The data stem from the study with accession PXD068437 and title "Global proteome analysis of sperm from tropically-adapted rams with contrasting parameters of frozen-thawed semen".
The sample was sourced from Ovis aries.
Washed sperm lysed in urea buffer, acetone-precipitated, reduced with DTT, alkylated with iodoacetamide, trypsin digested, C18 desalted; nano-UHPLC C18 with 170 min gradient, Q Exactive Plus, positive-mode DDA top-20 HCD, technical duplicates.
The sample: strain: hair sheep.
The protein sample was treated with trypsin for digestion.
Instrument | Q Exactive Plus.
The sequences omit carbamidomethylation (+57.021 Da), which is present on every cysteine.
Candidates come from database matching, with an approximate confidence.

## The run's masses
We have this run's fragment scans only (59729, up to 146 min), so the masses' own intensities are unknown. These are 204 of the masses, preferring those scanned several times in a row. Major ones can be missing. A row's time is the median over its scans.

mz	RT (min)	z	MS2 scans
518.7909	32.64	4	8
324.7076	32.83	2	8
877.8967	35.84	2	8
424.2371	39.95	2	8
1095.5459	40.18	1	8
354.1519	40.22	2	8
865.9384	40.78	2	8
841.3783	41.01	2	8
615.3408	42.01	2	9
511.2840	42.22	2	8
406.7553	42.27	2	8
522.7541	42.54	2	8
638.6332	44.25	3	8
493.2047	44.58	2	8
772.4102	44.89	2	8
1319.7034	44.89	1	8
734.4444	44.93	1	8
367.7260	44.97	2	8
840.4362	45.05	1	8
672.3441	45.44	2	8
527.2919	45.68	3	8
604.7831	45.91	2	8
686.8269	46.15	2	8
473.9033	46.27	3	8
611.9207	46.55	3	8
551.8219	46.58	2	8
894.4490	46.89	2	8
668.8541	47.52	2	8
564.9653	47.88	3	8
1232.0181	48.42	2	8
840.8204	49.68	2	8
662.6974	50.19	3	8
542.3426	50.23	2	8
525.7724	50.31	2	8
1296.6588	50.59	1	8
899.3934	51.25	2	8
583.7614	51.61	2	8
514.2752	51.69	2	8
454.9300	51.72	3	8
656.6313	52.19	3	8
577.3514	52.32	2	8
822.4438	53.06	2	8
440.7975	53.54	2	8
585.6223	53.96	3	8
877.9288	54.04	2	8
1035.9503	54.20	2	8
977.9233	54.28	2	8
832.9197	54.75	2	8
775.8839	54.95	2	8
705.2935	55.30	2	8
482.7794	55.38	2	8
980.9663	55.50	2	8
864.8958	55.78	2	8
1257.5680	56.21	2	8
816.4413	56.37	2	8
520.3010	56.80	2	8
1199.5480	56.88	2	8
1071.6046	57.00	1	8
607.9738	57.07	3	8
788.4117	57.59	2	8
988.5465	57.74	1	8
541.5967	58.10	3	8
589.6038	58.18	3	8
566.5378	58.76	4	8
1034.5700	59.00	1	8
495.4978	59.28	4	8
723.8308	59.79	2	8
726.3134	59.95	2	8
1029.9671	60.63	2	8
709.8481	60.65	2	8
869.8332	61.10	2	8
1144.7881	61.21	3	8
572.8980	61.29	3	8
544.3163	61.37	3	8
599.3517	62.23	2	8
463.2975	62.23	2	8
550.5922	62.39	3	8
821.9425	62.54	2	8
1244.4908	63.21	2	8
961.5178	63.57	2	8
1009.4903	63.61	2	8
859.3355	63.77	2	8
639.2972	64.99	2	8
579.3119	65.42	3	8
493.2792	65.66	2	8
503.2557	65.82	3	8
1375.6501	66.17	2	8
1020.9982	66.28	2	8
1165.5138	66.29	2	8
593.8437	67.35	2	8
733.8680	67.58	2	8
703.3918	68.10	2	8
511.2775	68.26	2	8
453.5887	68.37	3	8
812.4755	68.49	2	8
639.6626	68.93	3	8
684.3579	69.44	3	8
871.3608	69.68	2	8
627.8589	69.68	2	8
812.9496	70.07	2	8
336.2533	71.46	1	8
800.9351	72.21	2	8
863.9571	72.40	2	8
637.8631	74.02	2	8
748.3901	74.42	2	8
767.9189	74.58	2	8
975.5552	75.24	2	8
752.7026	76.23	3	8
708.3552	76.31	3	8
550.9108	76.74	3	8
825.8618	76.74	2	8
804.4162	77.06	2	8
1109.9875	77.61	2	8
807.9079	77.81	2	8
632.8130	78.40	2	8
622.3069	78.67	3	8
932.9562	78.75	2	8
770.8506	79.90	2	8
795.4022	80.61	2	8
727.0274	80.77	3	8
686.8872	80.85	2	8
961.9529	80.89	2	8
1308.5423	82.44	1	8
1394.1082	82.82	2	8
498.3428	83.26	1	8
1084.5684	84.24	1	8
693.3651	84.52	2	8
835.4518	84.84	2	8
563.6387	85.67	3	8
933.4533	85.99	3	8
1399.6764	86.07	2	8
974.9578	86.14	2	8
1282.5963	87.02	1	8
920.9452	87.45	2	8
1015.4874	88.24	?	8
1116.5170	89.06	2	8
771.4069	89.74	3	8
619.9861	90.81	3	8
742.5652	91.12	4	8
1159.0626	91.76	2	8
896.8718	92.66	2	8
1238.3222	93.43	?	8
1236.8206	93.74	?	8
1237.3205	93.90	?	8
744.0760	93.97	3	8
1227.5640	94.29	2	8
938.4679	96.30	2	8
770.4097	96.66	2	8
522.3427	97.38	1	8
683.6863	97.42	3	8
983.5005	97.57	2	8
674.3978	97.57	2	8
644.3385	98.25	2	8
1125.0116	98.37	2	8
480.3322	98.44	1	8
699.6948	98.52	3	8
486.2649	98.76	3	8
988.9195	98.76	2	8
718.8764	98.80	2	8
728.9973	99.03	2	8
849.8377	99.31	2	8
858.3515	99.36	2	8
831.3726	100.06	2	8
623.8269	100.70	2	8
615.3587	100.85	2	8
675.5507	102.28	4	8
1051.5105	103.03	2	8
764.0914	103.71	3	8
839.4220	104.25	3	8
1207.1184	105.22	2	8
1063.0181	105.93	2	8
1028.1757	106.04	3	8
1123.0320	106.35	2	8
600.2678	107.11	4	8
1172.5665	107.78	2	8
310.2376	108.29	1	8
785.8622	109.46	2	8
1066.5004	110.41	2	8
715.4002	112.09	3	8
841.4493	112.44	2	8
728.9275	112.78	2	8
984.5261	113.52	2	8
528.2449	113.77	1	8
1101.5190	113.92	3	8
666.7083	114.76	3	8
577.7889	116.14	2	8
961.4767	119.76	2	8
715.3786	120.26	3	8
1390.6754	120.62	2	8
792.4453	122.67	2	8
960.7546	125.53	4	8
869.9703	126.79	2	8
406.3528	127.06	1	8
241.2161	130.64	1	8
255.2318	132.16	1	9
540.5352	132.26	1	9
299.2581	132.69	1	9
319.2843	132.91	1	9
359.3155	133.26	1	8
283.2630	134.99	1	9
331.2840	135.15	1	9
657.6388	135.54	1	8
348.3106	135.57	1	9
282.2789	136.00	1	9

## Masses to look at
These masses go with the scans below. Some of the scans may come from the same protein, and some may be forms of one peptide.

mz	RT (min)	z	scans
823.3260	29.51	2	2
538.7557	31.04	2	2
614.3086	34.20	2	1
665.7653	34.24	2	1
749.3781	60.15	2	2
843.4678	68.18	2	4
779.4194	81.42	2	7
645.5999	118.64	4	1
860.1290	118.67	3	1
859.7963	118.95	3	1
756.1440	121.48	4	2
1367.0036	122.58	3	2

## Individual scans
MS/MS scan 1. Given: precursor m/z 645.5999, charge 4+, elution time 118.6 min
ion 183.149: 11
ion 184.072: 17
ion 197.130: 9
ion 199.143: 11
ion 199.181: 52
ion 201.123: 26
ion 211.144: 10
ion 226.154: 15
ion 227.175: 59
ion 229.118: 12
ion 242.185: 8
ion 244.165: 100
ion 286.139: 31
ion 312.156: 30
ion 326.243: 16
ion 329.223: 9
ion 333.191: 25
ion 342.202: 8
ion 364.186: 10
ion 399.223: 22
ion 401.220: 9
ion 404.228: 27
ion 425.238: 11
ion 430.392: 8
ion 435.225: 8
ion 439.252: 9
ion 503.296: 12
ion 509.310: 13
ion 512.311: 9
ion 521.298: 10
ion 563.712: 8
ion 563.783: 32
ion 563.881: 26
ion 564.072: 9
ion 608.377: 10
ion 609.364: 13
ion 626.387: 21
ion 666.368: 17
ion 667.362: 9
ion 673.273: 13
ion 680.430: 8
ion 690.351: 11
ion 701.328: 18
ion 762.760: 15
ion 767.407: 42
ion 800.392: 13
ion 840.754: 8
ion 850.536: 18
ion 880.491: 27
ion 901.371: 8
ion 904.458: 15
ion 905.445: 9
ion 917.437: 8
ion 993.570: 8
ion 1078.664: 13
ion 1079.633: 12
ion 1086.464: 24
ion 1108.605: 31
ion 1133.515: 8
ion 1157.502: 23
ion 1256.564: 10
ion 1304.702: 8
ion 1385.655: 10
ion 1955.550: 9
Candidates, best first: {"GDLLLKPIVEVAGQDISHWFDPK at M+2": "probable, 90%"}
Source protein: Cytochrome b5 domain containing 1 (CYB5D1, A0AC11D5D3)
Ions assigned: 244.165 [y2] | 286.139 [b3] | 399.223 [b4] | 512.311 [b5] | 850.536 [b8] | 226.154 [y2-H2O]

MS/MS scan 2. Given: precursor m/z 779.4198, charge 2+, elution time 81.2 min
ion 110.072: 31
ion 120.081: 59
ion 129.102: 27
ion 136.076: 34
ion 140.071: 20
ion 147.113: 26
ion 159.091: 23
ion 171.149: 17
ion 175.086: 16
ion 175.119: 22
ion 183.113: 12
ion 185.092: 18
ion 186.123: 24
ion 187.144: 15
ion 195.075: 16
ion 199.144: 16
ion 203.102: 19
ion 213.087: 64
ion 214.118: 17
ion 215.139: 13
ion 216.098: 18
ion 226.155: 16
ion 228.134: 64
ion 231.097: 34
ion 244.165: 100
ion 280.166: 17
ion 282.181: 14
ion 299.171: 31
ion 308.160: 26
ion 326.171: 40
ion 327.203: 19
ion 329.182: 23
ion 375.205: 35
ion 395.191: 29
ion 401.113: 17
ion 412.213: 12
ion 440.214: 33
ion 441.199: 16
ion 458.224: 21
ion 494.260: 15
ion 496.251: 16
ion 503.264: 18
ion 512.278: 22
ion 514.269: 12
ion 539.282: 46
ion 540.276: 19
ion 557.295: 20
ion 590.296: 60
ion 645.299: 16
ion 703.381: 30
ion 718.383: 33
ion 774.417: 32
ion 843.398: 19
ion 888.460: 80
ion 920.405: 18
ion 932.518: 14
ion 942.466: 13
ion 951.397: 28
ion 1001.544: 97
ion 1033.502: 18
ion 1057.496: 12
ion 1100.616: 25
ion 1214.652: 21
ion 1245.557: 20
Candidates, best first: {"ETLNVLNALSQMPK": "secure, 99%"}
Source protein: Fibronectin type III domain containing 8 (FNDC8, A0AC11C2K9)
Ions assigned: 147.113 [y1] | 244.165 [y2] | 375.205 [y3] | 503.264 [y4] | 590.296 [y5] | 703.381 [y6] | 774.417 [y7] | 888.460 [y8] | 1001.544 [y9] | 1100.616 [y10] | 1214.652 [y11] | 231.097 [b2] | 458.224 [b4] | 557.295 [b5] | 129.102 [y1-H2O] | 226.155 [y2-H2O] | 213.087 [b2-H2O] | 326.171 [b3-H2O] | 440.214 [b4-H2O] | 441.199 [b4-NH3] | 539.282 [b5-H2O] | 203.102 [a2] | 186.123 [int. NV-CO] | 187.144 [int. TL-CO] | 214.118 [int. NV] | 215.139 [int. TL] | 216.098 [int. SQ] | 228.134 [int. LN] | 299.171 [int. LNA] | 327.203 [int. LNV] | 329.182 [int. TLN]

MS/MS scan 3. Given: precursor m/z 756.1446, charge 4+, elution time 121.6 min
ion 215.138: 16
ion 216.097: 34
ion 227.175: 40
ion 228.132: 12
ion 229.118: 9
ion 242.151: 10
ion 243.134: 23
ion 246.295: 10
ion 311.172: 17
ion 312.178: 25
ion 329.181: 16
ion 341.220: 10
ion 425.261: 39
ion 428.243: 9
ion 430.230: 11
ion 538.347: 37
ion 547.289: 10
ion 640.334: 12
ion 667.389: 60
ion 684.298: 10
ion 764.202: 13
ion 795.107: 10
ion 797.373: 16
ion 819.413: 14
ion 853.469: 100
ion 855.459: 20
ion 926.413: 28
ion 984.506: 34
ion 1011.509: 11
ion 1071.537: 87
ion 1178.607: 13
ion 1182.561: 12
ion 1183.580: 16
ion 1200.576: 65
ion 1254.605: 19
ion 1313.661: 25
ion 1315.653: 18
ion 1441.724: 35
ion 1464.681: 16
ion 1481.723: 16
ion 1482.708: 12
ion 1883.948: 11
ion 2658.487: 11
Candidates, best first: {"IINTLTSQEHTLEVGALESMWEILHR at M+1": "probable, 95%"}
Source protein: Cytochrome b5 domain containing 1 (CYB5D1, A0AC11D5D3)
Ions assigned: 312.178 [y2] | 425.261 [y3] | 538.347 [y4] | 667.389 [y5] | 853.469 [y6] | 984.506 [y7] | 1071.537 [y8] | 1200.576 [y9] | 1313.661 [y10] | 1441.724 [y12] | 1883.948 [y16] | 227.175 [b2] | 341.220 [b3] | 1182.561 [y9-H2O] | 215.138 [int. TL] | 216.097 [int. NT] | 228.132 [int. IN] | 229.118 [int. EV] | 242.151 [int. GAL] | 243.134 [int. LE] | 311.172 [int. INT-H2O] | 329.181 [int. INT] | 430.230 [int. NTLT]

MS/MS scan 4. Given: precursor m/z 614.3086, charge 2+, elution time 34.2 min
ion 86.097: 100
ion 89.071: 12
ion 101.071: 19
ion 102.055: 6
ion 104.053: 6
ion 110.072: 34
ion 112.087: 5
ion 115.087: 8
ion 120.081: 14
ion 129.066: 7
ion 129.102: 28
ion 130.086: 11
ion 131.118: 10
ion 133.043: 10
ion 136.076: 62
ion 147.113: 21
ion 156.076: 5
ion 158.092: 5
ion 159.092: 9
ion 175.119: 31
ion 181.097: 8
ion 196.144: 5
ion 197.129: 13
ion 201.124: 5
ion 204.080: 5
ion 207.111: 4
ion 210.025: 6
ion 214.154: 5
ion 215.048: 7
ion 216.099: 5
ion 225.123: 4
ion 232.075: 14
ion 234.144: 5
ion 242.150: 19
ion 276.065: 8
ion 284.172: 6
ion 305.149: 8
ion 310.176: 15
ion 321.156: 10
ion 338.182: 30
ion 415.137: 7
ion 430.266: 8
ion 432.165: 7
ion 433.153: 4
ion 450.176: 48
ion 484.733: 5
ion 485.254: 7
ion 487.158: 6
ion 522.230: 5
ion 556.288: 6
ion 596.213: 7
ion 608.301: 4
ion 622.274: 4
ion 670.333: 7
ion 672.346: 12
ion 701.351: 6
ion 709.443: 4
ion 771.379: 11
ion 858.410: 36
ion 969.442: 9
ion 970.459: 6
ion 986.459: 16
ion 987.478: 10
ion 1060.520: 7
Candidates, best first: {"GALQSTNAFYR": "secure, 99%"}
Source protein: Uncharacterized protein (A0AC11EK62)
Ions assigned: 175.119 [y1] | 338.182 [y2] | 485.254 [y3] | 556.288 [y4] | 670.333 [y5] | 771.379 [y6] | 858.410 [y7] | 129.066 [b2] | 242.150 [b3] | 158.092 [y1-NH3] | 321.156 [y2-NH3] | 969.442 [y8-NH3] | 484.733 [y8-H2O²⁺] | 101.071 [a2] | 214.154 [a3] | 216.099 [int. QS] | 86.097 [L/I immonium] | 112.087 [R-NH3 immonium] | 120.081 [F immonium] | 136.076 [Y immonium]

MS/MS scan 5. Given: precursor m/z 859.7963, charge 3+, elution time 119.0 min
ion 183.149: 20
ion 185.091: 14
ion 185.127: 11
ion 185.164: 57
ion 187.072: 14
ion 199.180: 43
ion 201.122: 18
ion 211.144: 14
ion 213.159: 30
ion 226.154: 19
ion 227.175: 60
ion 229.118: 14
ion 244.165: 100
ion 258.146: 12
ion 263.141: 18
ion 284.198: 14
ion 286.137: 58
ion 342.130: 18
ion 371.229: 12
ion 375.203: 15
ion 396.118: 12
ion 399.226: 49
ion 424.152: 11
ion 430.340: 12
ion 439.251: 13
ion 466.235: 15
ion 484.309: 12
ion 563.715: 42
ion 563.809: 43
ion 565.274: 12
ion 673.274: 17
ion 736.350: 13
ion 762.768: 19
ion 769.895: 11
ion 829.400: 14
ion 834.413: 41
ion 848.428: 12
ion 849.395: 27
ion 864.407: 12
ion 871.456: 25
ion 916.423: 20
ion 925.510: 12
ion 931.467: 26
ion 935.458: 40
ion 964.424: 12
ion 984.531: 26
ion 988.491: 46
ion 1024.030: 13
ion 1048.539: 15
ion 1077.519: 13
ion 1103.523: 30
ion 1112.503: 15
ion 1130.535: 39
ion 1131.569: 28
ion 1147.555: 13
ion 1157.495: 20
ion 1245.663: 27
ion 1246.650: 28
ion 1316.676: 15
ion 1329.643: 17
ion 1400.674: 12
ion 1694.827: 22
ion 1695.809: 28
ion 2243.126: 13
Candidates, best first: {"GDLLLKPIVEVAGQDISHWFDPK": "probable, 90%"}
Source protein: Cytochrome b5 domain containing 1 (CYB5D1, A0AC11D5D3)
Ions assigned: 244.165 [y2] | 829.400 [y6] | 916.423 [y7] | 1329.643 [y11] | 1400.674 [y12] | 864.407 [y15²⁺] | 286.137 [b3] | 399.226 [b4] | 226.154 [y2-H2O] | 258.146 [a3] | 371.229 [a4]
Apparently also in the isolation window: DPEFQEAYFEQLLDHFNFER [z=3] - 342.130 [b3] | 565.274 [y4] | 849.395 [y6] | 964.424 [y7]

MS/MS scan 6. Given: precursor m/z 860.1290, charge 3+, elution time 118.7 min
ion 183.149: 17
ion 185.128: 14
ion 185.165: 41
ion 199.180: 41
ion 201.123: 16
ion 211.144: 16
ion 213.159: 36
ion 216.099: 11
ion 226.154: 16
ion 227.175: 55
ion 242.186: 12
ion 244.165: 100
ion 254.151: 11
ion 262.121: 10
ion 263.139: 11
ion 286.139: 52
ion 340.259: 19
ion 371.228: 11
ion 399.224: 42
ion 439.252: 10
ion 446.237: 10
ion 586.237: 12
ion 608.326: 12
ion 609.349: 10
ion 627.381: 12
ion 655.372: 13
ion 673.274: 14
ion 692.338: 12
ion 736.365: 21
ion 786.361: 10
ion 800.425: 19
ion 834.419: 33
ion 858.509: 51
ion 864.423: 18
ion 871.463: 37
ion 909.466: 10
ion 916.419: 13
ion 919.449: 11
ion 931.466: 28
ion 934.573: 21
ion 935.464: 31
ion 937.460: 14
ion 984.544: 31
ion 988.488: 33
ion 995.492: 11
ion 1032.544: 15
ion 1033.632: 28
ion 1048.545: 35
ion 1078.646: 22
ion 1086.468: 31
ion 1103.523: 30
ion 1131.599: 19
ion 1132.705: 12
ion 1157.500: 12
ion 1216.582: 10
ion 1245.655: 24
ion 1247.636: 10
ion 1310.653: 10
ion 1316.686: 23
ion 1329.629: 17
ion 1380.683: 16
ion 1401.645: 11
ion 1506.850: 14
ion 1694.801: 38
Candidates, best first: {"GDLLLKPIVEVAGQDISHWFDPK at M+1": "probable, 90%"}
Source protein: Cytochrome b5 domain containing 1 (CYB5D1, A0AC11D5D3)
Ions assigned: 244.165 [y2] | 692.338 [y5] | 916.419 [y7] | 1329.629 [y11] | 864.423 [y15²⁺] | 286.139 [b3] | 399.224 [b4] | 1078.646 [b10] | 226.154 [y2-H2O] | 371.228 [a4]

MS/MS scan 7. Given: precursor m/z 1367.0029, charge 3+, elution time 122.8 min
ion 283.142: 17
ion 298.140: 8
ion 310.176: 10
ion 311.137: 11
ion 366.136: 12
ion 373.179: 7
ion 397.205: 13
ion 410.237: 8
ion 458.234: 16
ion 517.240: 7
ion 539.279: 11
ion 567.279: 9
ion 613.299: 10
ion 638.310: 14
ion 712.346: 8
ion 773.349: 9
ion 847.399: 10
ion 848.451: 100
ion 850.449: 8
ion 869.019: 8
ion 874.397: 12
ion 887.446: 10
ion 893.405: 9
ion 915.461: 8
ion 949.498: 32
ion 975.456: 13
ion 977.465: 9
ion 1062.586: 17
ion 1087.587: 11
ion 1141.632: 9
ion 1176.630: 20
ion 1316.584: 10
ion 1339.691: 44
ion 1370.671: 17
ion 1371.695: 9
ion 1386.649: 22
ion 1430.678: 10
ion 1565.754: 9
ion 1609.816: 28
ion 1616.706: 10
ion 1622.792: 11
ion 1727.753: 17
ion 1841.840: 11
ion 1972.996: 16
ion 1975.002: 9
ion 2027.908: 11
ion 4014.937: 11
Candidates, best first: {"YFTPAEVAQHNQPEDLWVSYLGNVYNLTPLAQEYK at M+1": "probable, 90%"}
Source protein: Cytochrome b5 domain containing 1 (CYB5D1, A0AC11D5D3)
Ions assigned: 310.176 [y2] | 567.279 [y4] | 638.310 [y5] | 848.451 [y7] | 949.498 [y8] | 1062.586 [y9] | 1176.630 [y10] | 1339.691 [y11] | 1609.816 [y14] | 1972.996 [y17] | 311.137 [b2] | 1386.649 [b12] | 1727.753 [b15] | 283.142 [a2] | 298.140 [int. PAE] | 397.205 [int. PAEV] | 410.237 [int. PLAQ] | 539.279 [int. PLAQE]

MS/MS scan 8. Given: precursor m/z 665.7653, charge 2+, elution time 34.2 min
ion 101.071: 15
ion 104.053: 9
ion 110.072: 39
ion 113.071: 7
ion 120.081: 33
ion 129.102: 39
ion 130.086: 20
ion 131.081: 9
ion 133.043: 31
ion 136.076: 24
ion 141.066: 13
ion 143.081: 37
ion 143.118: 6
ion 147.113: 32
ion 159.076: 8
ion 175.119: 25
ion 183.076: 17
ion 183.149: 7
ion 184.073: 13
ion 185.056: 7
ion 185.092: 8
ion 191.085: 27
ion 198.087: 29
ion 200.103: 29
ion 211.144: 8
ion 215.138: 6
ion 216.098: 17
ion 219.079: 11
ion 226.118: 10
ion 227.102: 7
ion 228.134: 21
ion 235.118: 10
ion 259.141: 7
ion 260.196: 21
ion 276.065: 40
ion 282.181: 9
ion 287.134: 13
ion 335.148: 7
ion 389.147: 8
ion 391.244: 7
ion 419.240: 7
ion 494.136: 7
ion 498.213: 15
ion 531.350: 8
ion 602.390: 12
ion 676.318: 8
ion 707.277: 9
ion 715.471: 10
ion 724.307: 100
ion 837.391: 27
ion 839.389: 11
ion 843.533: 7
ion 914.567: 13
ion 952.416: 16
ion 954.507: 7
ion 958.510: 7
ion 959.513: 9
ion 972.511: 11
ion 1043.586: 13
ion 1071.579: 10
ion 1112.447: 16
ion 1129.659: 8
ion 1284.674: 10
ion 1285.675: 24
Candidates, best first: {"SMCDLPEYCR": "secure, 99%"}
Source protein: Uncharacterized protein (A0AC11EK62)
Ions assigned: 175.119 [y1] | 335.148 [y2] | 498.213 [y3] | 724.307 [y5] | 837.391 [y6] | 952.416 [y7] | 1112.447 [y8] | 219.079 [b2] | 494.136 [b4] | 707.277 [y5-NH3] | 191.085 [a2] | 389.147 [int. CDL] | 104.053 [M immonium] | 133.043 [C(cam) immonium] | 136.076 [Y immonium]
Apparently also in the isolation window: AQSQAQLATAVIK [z=2] - 147.113 [y1] | 200.103 [b2] | 260.196 [y2] | 287.134 [b3] | 531.350 [y5] | 602.390 [y6] | 715.471 [y7] | 843.533 [y8] | 914.567 [y9] | 1129.659 [y11]

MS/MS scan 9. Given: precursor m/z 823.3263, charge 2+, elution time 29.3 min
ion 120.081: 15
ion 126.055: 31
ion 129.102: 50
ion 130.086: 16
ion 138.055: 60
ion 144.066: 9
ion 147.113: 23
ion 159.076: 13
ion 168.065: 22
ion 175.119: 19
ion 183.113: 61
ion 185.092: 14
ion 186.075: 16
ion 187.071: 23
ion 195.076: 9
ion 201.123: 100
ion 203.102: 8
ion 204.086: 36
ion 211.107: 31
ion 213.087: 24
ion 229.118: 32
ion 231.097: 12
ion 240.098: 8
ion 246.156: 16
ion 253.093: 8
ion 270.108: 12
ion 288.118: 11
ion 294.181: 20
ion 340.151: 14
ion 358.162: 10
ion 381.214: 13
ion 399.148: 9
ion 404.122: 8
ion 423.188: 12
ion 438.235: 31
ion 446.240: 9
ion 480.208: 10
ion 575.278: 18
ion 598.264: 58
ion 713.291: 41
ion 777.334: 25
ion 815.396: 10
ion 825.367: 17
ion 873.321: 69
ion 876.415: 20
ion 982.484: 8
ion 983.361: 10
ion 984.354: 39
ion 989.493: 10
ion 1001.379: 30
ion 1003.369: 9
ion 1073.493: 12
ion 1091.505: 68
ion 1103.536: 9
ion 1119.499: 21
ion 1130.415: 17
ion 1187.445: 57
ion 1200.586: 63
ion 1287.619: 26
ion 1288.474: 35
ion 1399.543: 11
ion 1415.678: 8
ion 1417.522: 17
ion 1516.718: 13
Candidates, best first: {"EVETGEQCDCGSFK": "secure, 99%"}
Source protein: Uncharacterized protein (A0AC11EK62)
Ions assigned: 147.113 [y1] | 294.181 [y2] | 381.214 [y3] | 438.235 [y4] | 598.264 [y5] | 713.291 [y6] | 873.321 [y7] | 1001.379 [y8] | 1130.415 [y9] | 1187.445 [y10] | 1417.522 [y12] | 229.118 [b2] | 358.162 [b3] | 129.102 [y1-H2O] | 130.086 [y1-NH3] | 983.361 [y8-H2O] | 984.354 [y8-NH3] | 211.107 [b2-H2O] | 340.151 [b3-H2O] | 201.123 [a2] | 159.076 [int. TG] | 187.071 [int. GE] | 203.102 [int. ET-CO] | 213.087 [int. ET-H2O] | 231.097 [int. ET] | 270.108 [int. ETG-H2O] | 288.118 [int. ETG] | 404.122 [int. QCD] | 120.081 [F immonium]

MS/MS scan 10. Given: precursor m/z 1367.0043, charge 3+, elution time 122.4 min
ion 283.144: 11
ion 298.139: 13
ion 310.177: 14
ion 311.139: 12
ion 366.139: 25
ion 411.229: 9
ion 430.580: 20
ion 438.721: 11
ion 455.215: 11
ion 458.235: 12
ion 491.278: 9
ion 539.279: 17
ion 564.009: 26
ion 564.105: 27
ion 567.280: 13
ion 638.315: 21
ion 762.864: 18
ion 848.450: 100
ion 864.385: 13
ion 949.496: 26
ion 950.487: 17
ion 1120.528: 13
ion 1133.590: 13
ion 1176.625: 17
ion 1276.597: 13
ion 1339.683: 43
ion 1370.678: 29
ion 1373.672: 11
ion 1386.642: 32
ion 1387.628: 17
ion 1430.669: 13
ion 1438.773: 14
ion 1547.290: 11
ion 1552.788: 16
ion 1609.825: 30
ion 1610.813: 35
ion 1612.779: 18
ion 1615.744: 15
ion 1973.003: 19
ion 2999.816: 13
Candidates, best first: {"YFTPAEVAQHNQPEDLWVSYLGNVYNLTPLAQEYK at M+1": "probable, 90%"}
Source protein: Cytochrome b5 domain containing 1 (CYB5D1, A0AC11D5D3)
Ions assigned: 310.177 [y2] | 567.280 [y4] | 638.315 [y5] | 848.450 [y7] | 949.496 [y8] | 1176.625 [y10] | 1339.683 [y11] | 1438.773 [y12] | 1552.788 [y13] | 1609.825 [y14] | 1973.003 [y17] | 311.139 [b2] | 1386.642 [b12] | 864.385 [b15²⁺] | 283.144 [a2] | 298.139 [int. PAE] | 455.215 [int. PEDL] | 539.279 [int. PLAQE]

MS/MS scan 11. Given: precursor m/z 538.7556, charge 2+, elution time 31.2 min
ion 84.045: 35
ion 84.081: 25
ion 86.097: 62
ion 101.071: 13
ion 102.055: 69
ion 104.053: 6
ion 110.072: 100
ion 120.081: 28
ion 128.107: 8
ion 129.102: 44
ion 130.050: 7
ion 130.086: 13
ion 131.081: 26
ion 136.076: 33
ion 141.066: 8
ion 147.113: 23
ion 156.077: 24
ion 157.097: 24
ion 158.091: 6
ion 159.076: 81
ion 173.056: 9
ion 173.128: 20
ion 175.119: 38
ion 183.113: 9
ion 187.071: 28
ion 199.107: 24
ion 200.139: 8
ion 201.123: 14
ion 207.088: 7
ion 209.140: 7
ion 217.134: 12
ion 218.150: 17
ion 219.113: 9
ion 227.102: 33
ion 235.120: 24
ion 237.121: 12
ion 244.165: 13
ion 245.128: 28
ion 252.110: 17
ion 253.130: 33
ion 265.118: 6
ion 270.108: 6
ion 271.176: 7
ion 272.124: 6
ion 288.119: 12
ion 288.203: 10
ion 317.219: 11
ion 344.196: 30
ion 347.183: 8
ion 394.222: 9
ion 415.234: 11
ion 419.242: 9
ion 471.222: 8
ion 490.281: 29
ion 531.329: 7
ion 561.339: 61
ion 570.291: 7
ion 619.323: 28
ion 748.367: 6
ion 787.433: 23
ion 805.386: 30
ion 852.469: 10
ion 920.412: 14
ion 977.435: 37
Candidates, best first: {"VGDGEEAMLR": "secure, 99%"}
Source protein: Fibronectin type III domain containing 8 (FNDC8, A0AC11C2K9)
Ions assigned: 175.119 [y1] | 288.203 [y2] | 419.242 [y3] | 490.281 [y4] | 619.323 [y5] | 748.367 [y6] | 805.386 [y7] | 920.412 [y8] | 977.435 [y9] | 157.097 [b2] | 272.124 [b3] | 158.091 [y1-NH3] | 271.176 [y2-NH3] | 129.102 [a2] | 84.045 [E-H2O immonium] | 86.097 [L/I immonium] | 102.055 [E immonium] | 104.053 [M immonium]
Apparently also in the isolation window: TGEPEPFVAK [z=2] - 147.113 [y1] | 159.076 [b2] | 218.150 [y2] | 288.119 [b3] | 317.219 [y3] | 561.339 [y5] | 787.433 [y7]

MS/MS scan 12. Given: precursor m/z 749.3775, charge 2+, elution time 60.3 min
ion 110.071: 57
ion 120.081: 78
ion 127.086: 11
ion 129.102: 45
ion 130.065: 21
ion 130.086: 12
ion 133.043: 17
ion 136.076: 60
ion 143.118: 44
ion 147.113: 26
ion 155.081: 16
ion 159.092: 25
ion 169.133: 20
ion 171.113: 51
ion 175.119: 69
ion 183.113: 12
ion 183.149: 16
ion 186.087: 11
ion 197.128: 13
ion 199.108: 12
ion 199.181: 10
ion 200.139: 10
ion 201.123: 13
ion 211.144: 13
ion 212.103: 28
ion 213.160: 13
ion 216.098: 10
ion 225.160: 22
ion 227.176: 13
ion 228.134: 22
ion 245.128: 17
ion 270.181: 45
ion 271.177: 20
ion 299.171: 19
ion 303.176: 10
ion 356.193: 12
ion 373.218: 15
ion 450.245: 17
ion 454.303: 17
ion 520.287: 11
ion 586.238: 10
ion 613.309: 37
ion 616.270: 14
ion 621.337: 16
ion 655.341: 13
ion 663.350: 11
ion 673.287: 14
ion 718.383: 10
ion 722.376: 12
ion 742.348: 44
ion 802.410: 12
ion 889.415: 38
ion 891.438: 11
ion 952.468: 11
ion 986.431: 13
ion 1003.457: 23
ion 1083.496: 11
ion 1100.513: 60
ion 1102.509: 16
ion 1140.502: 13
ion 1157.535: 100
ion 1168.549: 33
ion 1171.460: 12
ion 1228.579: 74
Candidates, best first: {"GLVAGPNFEYFQR": "secure, 99%"}
Source protein: Cytochrome b5 domain containing 1 (CYB5D1, A0AC11D5D3)
Ions assigned: 175.119 [y1] | 303.176 [y2] | 450.245 [y3] | 613.309 [y4] | 742.348 [y5] | 889.415 [y6] | 1003.457 [y7] | 1100.513 [y8] | 1157.535 [y9] | 1228.579 [y10] | 171.113 [b2] | 270.181 [b3] | 986.431 [y7-NH3] | 1083.496 [y8-NH3] | 1140.502 [y9-NH3] | 143.118 [a2] | 127.086 [int. GP-CO] | 155.081 [int. GP] | 212.103 [int. PN] | 213.160 [int. LV] | 228.134 [int. VAG] | 120.081 [F immonium] | 136.076 [Y immonium]

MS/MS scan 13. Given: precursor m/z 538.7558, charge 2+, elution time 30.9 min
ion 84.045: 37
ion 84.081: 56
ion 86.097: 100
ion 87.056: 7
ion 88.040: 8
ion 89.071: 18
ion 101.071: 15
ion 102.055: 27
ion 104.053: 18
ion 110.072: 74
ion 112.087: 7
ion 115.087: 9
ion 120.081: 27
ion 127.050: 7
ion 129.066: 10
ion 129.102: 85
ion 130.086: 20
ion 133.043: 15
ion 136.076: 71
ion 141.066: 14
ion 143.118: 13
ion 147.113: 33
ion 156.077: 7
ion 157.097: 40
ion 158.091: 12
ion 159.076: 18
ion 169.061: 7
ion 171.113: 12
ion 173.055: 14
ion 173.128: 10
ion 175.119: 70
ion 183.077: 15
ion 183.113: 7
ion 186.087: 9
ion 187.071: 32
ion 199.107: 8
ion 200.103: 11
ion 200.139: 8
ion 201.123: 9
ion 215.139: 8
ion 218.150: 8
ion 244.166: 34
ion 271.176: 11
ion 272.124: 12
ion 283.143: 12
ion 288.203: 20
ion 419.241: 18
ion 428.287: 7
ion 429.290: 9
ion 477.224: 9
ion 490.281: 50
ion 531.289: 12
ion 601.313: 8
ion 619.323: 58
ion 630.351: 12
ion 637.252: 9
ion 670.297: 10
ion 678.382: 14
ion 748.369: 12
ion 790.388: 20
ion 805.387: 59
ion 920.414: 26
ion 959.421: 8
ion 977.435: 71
The same precursor as scan 11 and at about the same time. Recurring here: that scan's y2, y3, y4, y5, y6, y7, y8 and y9.
Candidates, best first: {"VGDGEEAMLR": "secure, 99%"}
Source protein: Fibronectin type III domain containing 8 (FNDC8, A0AC11C2K9)
Ions assigned: 175.119 [y1] | 288.203 [y2] | 419.241 [y3] | 490.281 [y4] | 619.323 [y5] | 748.369 [y6] | 805.387 [y7] | 920.414 [y8] | 977.435 [y9] | 157.097 [b2] | 272.124 [b3] | 158.091 [y1-NH3] | 271.176 [y2-NH3] | 601.313 [y5-H2O] | 959.421 [y9-H2O] | 129.102 [a2] | 159.076 [int. GE-CO] | 169.061 [int. GE-H2O] | 173.055 [int. GD] | 187.071 [int. GE] | 84.045 [E-H2O immonium] | 86.097 [L/I immonium] | 88.040 [D immonium] | 102.055 [E immonium] | 104.053 [M immonium] | 112.087 [R-NH3 immonium]

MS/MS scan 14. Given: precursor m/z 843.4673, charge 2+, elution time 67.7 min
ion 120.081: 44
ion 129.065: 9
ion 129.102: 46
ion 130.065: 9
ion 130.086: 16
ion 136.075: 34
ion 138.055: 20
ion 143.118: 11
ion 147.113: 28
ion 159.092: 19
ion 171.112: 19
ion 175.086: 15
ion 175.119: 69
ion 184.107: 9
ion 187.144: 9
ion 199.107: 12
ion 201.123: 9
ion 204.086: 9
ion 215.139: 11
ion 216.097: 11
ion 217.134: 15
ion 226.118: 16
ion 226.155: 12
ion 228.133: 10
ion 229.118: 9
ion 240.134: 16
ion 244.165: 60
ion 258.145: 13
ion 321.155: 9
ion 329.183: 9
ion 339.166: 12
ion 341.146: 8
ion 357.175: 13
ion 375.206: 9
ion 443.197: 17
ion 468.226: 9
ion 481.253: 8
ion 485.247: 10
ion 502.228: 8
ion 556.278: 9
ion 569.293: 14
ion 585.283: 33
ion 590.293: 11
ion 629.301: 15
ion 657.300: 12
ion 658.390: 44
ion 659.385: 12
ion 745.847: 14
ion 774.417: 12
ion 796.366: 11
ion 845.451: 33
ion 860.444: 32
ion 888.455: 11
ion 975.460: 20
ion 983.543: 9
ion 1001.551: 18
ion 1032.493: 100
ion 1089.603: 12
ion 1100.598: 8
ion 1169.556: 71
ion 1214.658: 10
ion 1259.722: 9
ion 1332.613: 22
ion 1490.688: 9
Against scan 2, the neutral mass is about 128.10 Da heavier. Shared peaks include scan 2's y2, y3, y5, y7, y8, y9, y10 and y11.
Candidates, best first: {"KETLNVLNALSQMPK": "secure, 99%"}
Source protein: Fibronectin type III domain containing 8 (FNDC8, A0AC11C2K9)
Ions assigned: 147.113 [y1] | 244.165 [y2] | 375.206 [y3] | 590.293 [y5] | 774.417 [y7] | 888.455 [y8] | 1001.551 [y9] | 1100.598 [y10] | 1214.658 [y11] | 258.145 [b2] | 983.543 [b9] | 129.102 [y1-H2O] | 130.086 [y1-NH3] | 226.155 [y2-H2O] | 240.134 [b2-H2O] | 569.293 [b5-NH3]

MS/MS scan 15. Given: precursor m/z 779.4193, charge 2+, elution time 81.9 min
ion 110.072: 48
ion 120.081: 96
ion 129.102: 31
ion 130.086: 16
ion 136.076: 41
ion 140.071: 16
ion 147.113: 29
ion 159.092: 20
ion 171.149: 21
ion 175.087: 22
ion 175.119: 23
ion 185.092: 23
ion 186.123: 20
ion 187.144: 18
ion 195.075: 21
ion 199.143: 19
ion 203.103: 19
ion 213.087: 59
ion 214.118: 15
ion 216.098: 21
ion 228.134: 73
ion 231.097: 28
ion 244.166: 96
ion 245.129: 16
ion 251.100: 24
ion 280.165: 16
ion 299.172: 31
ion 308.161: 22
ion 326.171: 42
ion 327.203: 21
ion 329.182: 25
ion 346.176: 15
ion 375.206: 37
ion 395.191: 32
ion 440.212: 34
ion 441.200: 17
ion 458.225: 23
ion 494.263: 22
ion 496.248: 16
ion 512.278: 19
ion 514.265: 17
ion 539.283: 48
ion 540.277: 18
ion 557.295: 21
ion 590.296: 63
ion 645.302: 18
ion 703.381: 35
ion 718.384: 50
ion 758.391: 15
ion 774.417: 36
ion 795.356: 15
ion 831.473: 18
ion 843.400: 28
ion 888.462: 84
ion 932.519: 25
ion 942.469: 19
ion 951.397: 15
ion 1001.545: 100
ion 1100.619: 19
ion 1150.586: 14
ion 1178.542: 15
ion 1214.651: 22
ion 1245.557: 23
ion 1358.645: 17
Same precursor as scan 2. Recurring here: that scan's y3, y5, y6, y7, y8, y9, y10 and y11.
Candidates, best first: {"ETLNVLNALSQMPK": "secure, 99%"}
Source protein: Fibronectin type III domain containing 8 (FNDC8, A0AC11C2K9)
Ions assigned: 147.113 [y1] | 244.166 [y2] | 375.206 [y3] | 590.296 [y5] | 703.381 [y6] | 774.417 [y7] | 888.462 [y8] | 1001.545 [y9] | 1100.619 [y10] | 1214.651 [y11] | 231.097 [b2] | 458.225 [b4] | 557.295 [b5] | 129.102 [y1-H2O] | 130.086 [y1-NH3] | 213.087 [b2-H2O] | 326.171 [b3-H2O] | 440.212 [b4-H2O] | 441.200 [b4-NH3] | 539.283 [b5-H2O] | 203.103 [a2] | 186.123 [int. NV-CO] | 214.118 [int. NV] | 216.098 [int. SQ] | 228.134 [int. LN] | 299.172 [int. LNA] | 327.203 [int. LNV] | 329.182 [int. TLN]

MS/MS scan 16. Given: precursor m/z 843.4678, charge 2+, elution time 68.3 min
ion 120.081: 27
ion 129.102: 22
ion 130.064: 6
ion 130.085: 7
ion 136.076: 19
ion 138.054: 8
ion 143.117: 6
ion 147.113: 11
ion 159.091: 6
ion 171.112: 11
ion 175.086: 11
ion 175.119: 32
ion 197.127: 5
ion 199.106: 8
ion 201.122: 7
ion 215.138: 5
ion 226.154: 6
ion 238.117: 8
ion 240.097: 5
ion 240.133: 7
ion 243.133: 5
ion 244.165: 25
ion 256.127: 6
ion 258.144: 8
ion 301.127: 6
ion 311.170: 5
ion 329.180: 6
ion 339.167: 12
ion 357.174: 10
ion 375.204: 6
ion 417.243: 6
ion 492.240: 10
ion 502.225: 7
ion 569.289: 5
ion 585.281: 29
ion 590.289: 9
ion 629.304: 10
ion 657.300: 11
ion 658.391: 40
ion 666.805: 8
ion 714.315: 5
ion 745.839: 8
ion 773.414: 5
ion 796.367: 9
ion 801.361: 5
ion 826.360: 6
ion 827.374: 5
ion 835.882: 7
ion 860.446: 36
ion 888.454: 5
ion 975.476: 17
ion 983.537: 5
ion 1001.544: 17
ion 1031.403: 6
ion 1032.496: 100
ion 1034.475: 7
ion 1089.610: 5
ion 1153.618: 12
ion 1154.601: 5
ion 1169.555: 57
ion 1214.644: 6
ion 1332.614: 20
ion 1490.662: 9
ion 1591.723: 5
Same precursor as scan 14. Recurring here: scan 14's b9, y1, y2, y3, y5, y8, y9 and y11.
Candidates, best first: {"KETLNVLNALSQMPK": "probable, 90%"}
Source protein: Fibronectin type III domain containing 8 (FNDC8, A0AC11C2K9)
Ions assigned: 147.113 [y1] | 244.165 [y2] | 375.204 [y3] | 590.289 [y5] | 888.454 [y8] | 1001.544 [y9] | 1214.644 [y11] | 258.144 [b2] | 983.537 [b9] | 129.102 [y1-H2O] | 130.085 [y1-NH3] | 226.154 [y2-H2O] | 240.133 [b2-H2O] | 569.289 [b5-NH3]

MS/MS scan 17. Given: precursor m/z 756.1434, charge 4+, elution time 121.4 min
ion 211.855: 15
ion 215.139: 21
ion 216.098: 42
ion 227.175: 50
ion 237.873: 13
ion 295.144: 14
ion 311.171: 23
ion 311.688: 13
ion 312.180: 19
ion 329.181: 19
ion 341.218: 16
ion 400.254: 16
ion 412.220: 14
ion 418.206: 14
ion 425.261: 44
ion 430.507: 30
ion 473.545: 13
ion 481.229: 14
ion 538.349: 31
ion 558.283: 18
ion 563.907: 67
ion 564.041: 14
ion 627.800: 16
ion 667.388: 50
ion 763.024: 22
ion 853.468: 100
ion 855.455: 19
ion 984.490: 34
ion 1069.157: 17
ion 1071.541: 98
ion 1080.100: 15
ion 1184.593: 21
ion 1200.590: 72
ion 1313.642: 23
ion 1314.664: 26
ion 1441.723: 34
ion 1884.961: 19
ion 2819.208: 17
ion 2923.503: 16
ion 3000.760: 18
Candidates, best first: {"IINTLTSQEHTLEVGALESMWEILHR at M+1": "probable, 90%"}
Source protein: Cytochrome b5 domain containing 1 (CYB5D1, A0AC11D5D3)
Ions assigned: 312.180 [y2] | 425.261 [y3] | 538.349 [y4] | 667.388 [y5] | 853.468 [y6] | 1071.541 [y8] | 1200.590 [y9] | 1441.723 [y12] | 227.175 [b2] | 341.218 [b3] | 215.139 [int. TL] | 216.098 [int. NT] | 311.171 [int. INT-H2O] | 329.181 [int. INT]

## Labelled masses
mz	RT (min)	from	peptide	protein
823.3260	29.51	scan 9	EVETGEQCDCGSFK	Uncharacterized protein (A0AC11EK62)
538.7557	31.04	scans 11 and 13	VGDGEEAMLR	FNDC8
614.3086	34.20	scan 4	GALQSTNAFYR	Uncharacterized protein (A0AC11EK62)
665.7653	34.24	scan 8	SMCDLPEYCR	Uncharacterized protein (A0AC11EK62)
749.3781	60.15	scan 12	GLVAGPNFEYFQR	CYB5D1
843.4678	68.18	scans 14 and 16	KETLNVLNALSQMPK	FNDC8
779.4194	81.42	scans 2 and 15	ETLNVLNALSQMPK	FNDC8
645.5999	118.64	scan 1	GDLLLKPIVEVAGQDISHWFDPK at M+2	CYB5D1
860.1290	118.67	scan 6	GDLLLKPIVEVAGQDISHWFDPK at M+1	CYB5D1
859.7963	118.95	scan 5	GDLLLKPIVEVAGQDISHWFDPK	CYB5D1
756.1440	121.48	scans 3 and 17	IINTLTSQEHTLEVGALESMWEILHR at M+1	CYB5D1
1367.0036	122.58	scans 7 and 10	YFTPAEVAQHNQPEDLWVSYLGNVYNLTPLAQEYK at M+1	CYB5D1

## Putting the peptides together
- Scans 1, 3, 5, 6, 7, 10, 12 and 17: 4 peptides of Cytochrome b5 domain containing 1 (CYB5D1, A0AC11D5D3). These scans cover residues 5-17, 19-53, 84-106 and 170-195 of its 258 residues.
- Scans 2, 11, 13, 14, 15 and 16: 3 peptides of Fibronectin type III domain containing 8 (FNDC8, A0AC11C2K9). These scans cover residues 9-33 of its 321 residues.
- Scans 4, 8 and 9: 3 peptides of Uncharacterized protein (A0AC11EK62). These scans cover residues 207-217, 410-423 and 466-475 of its 730 residues.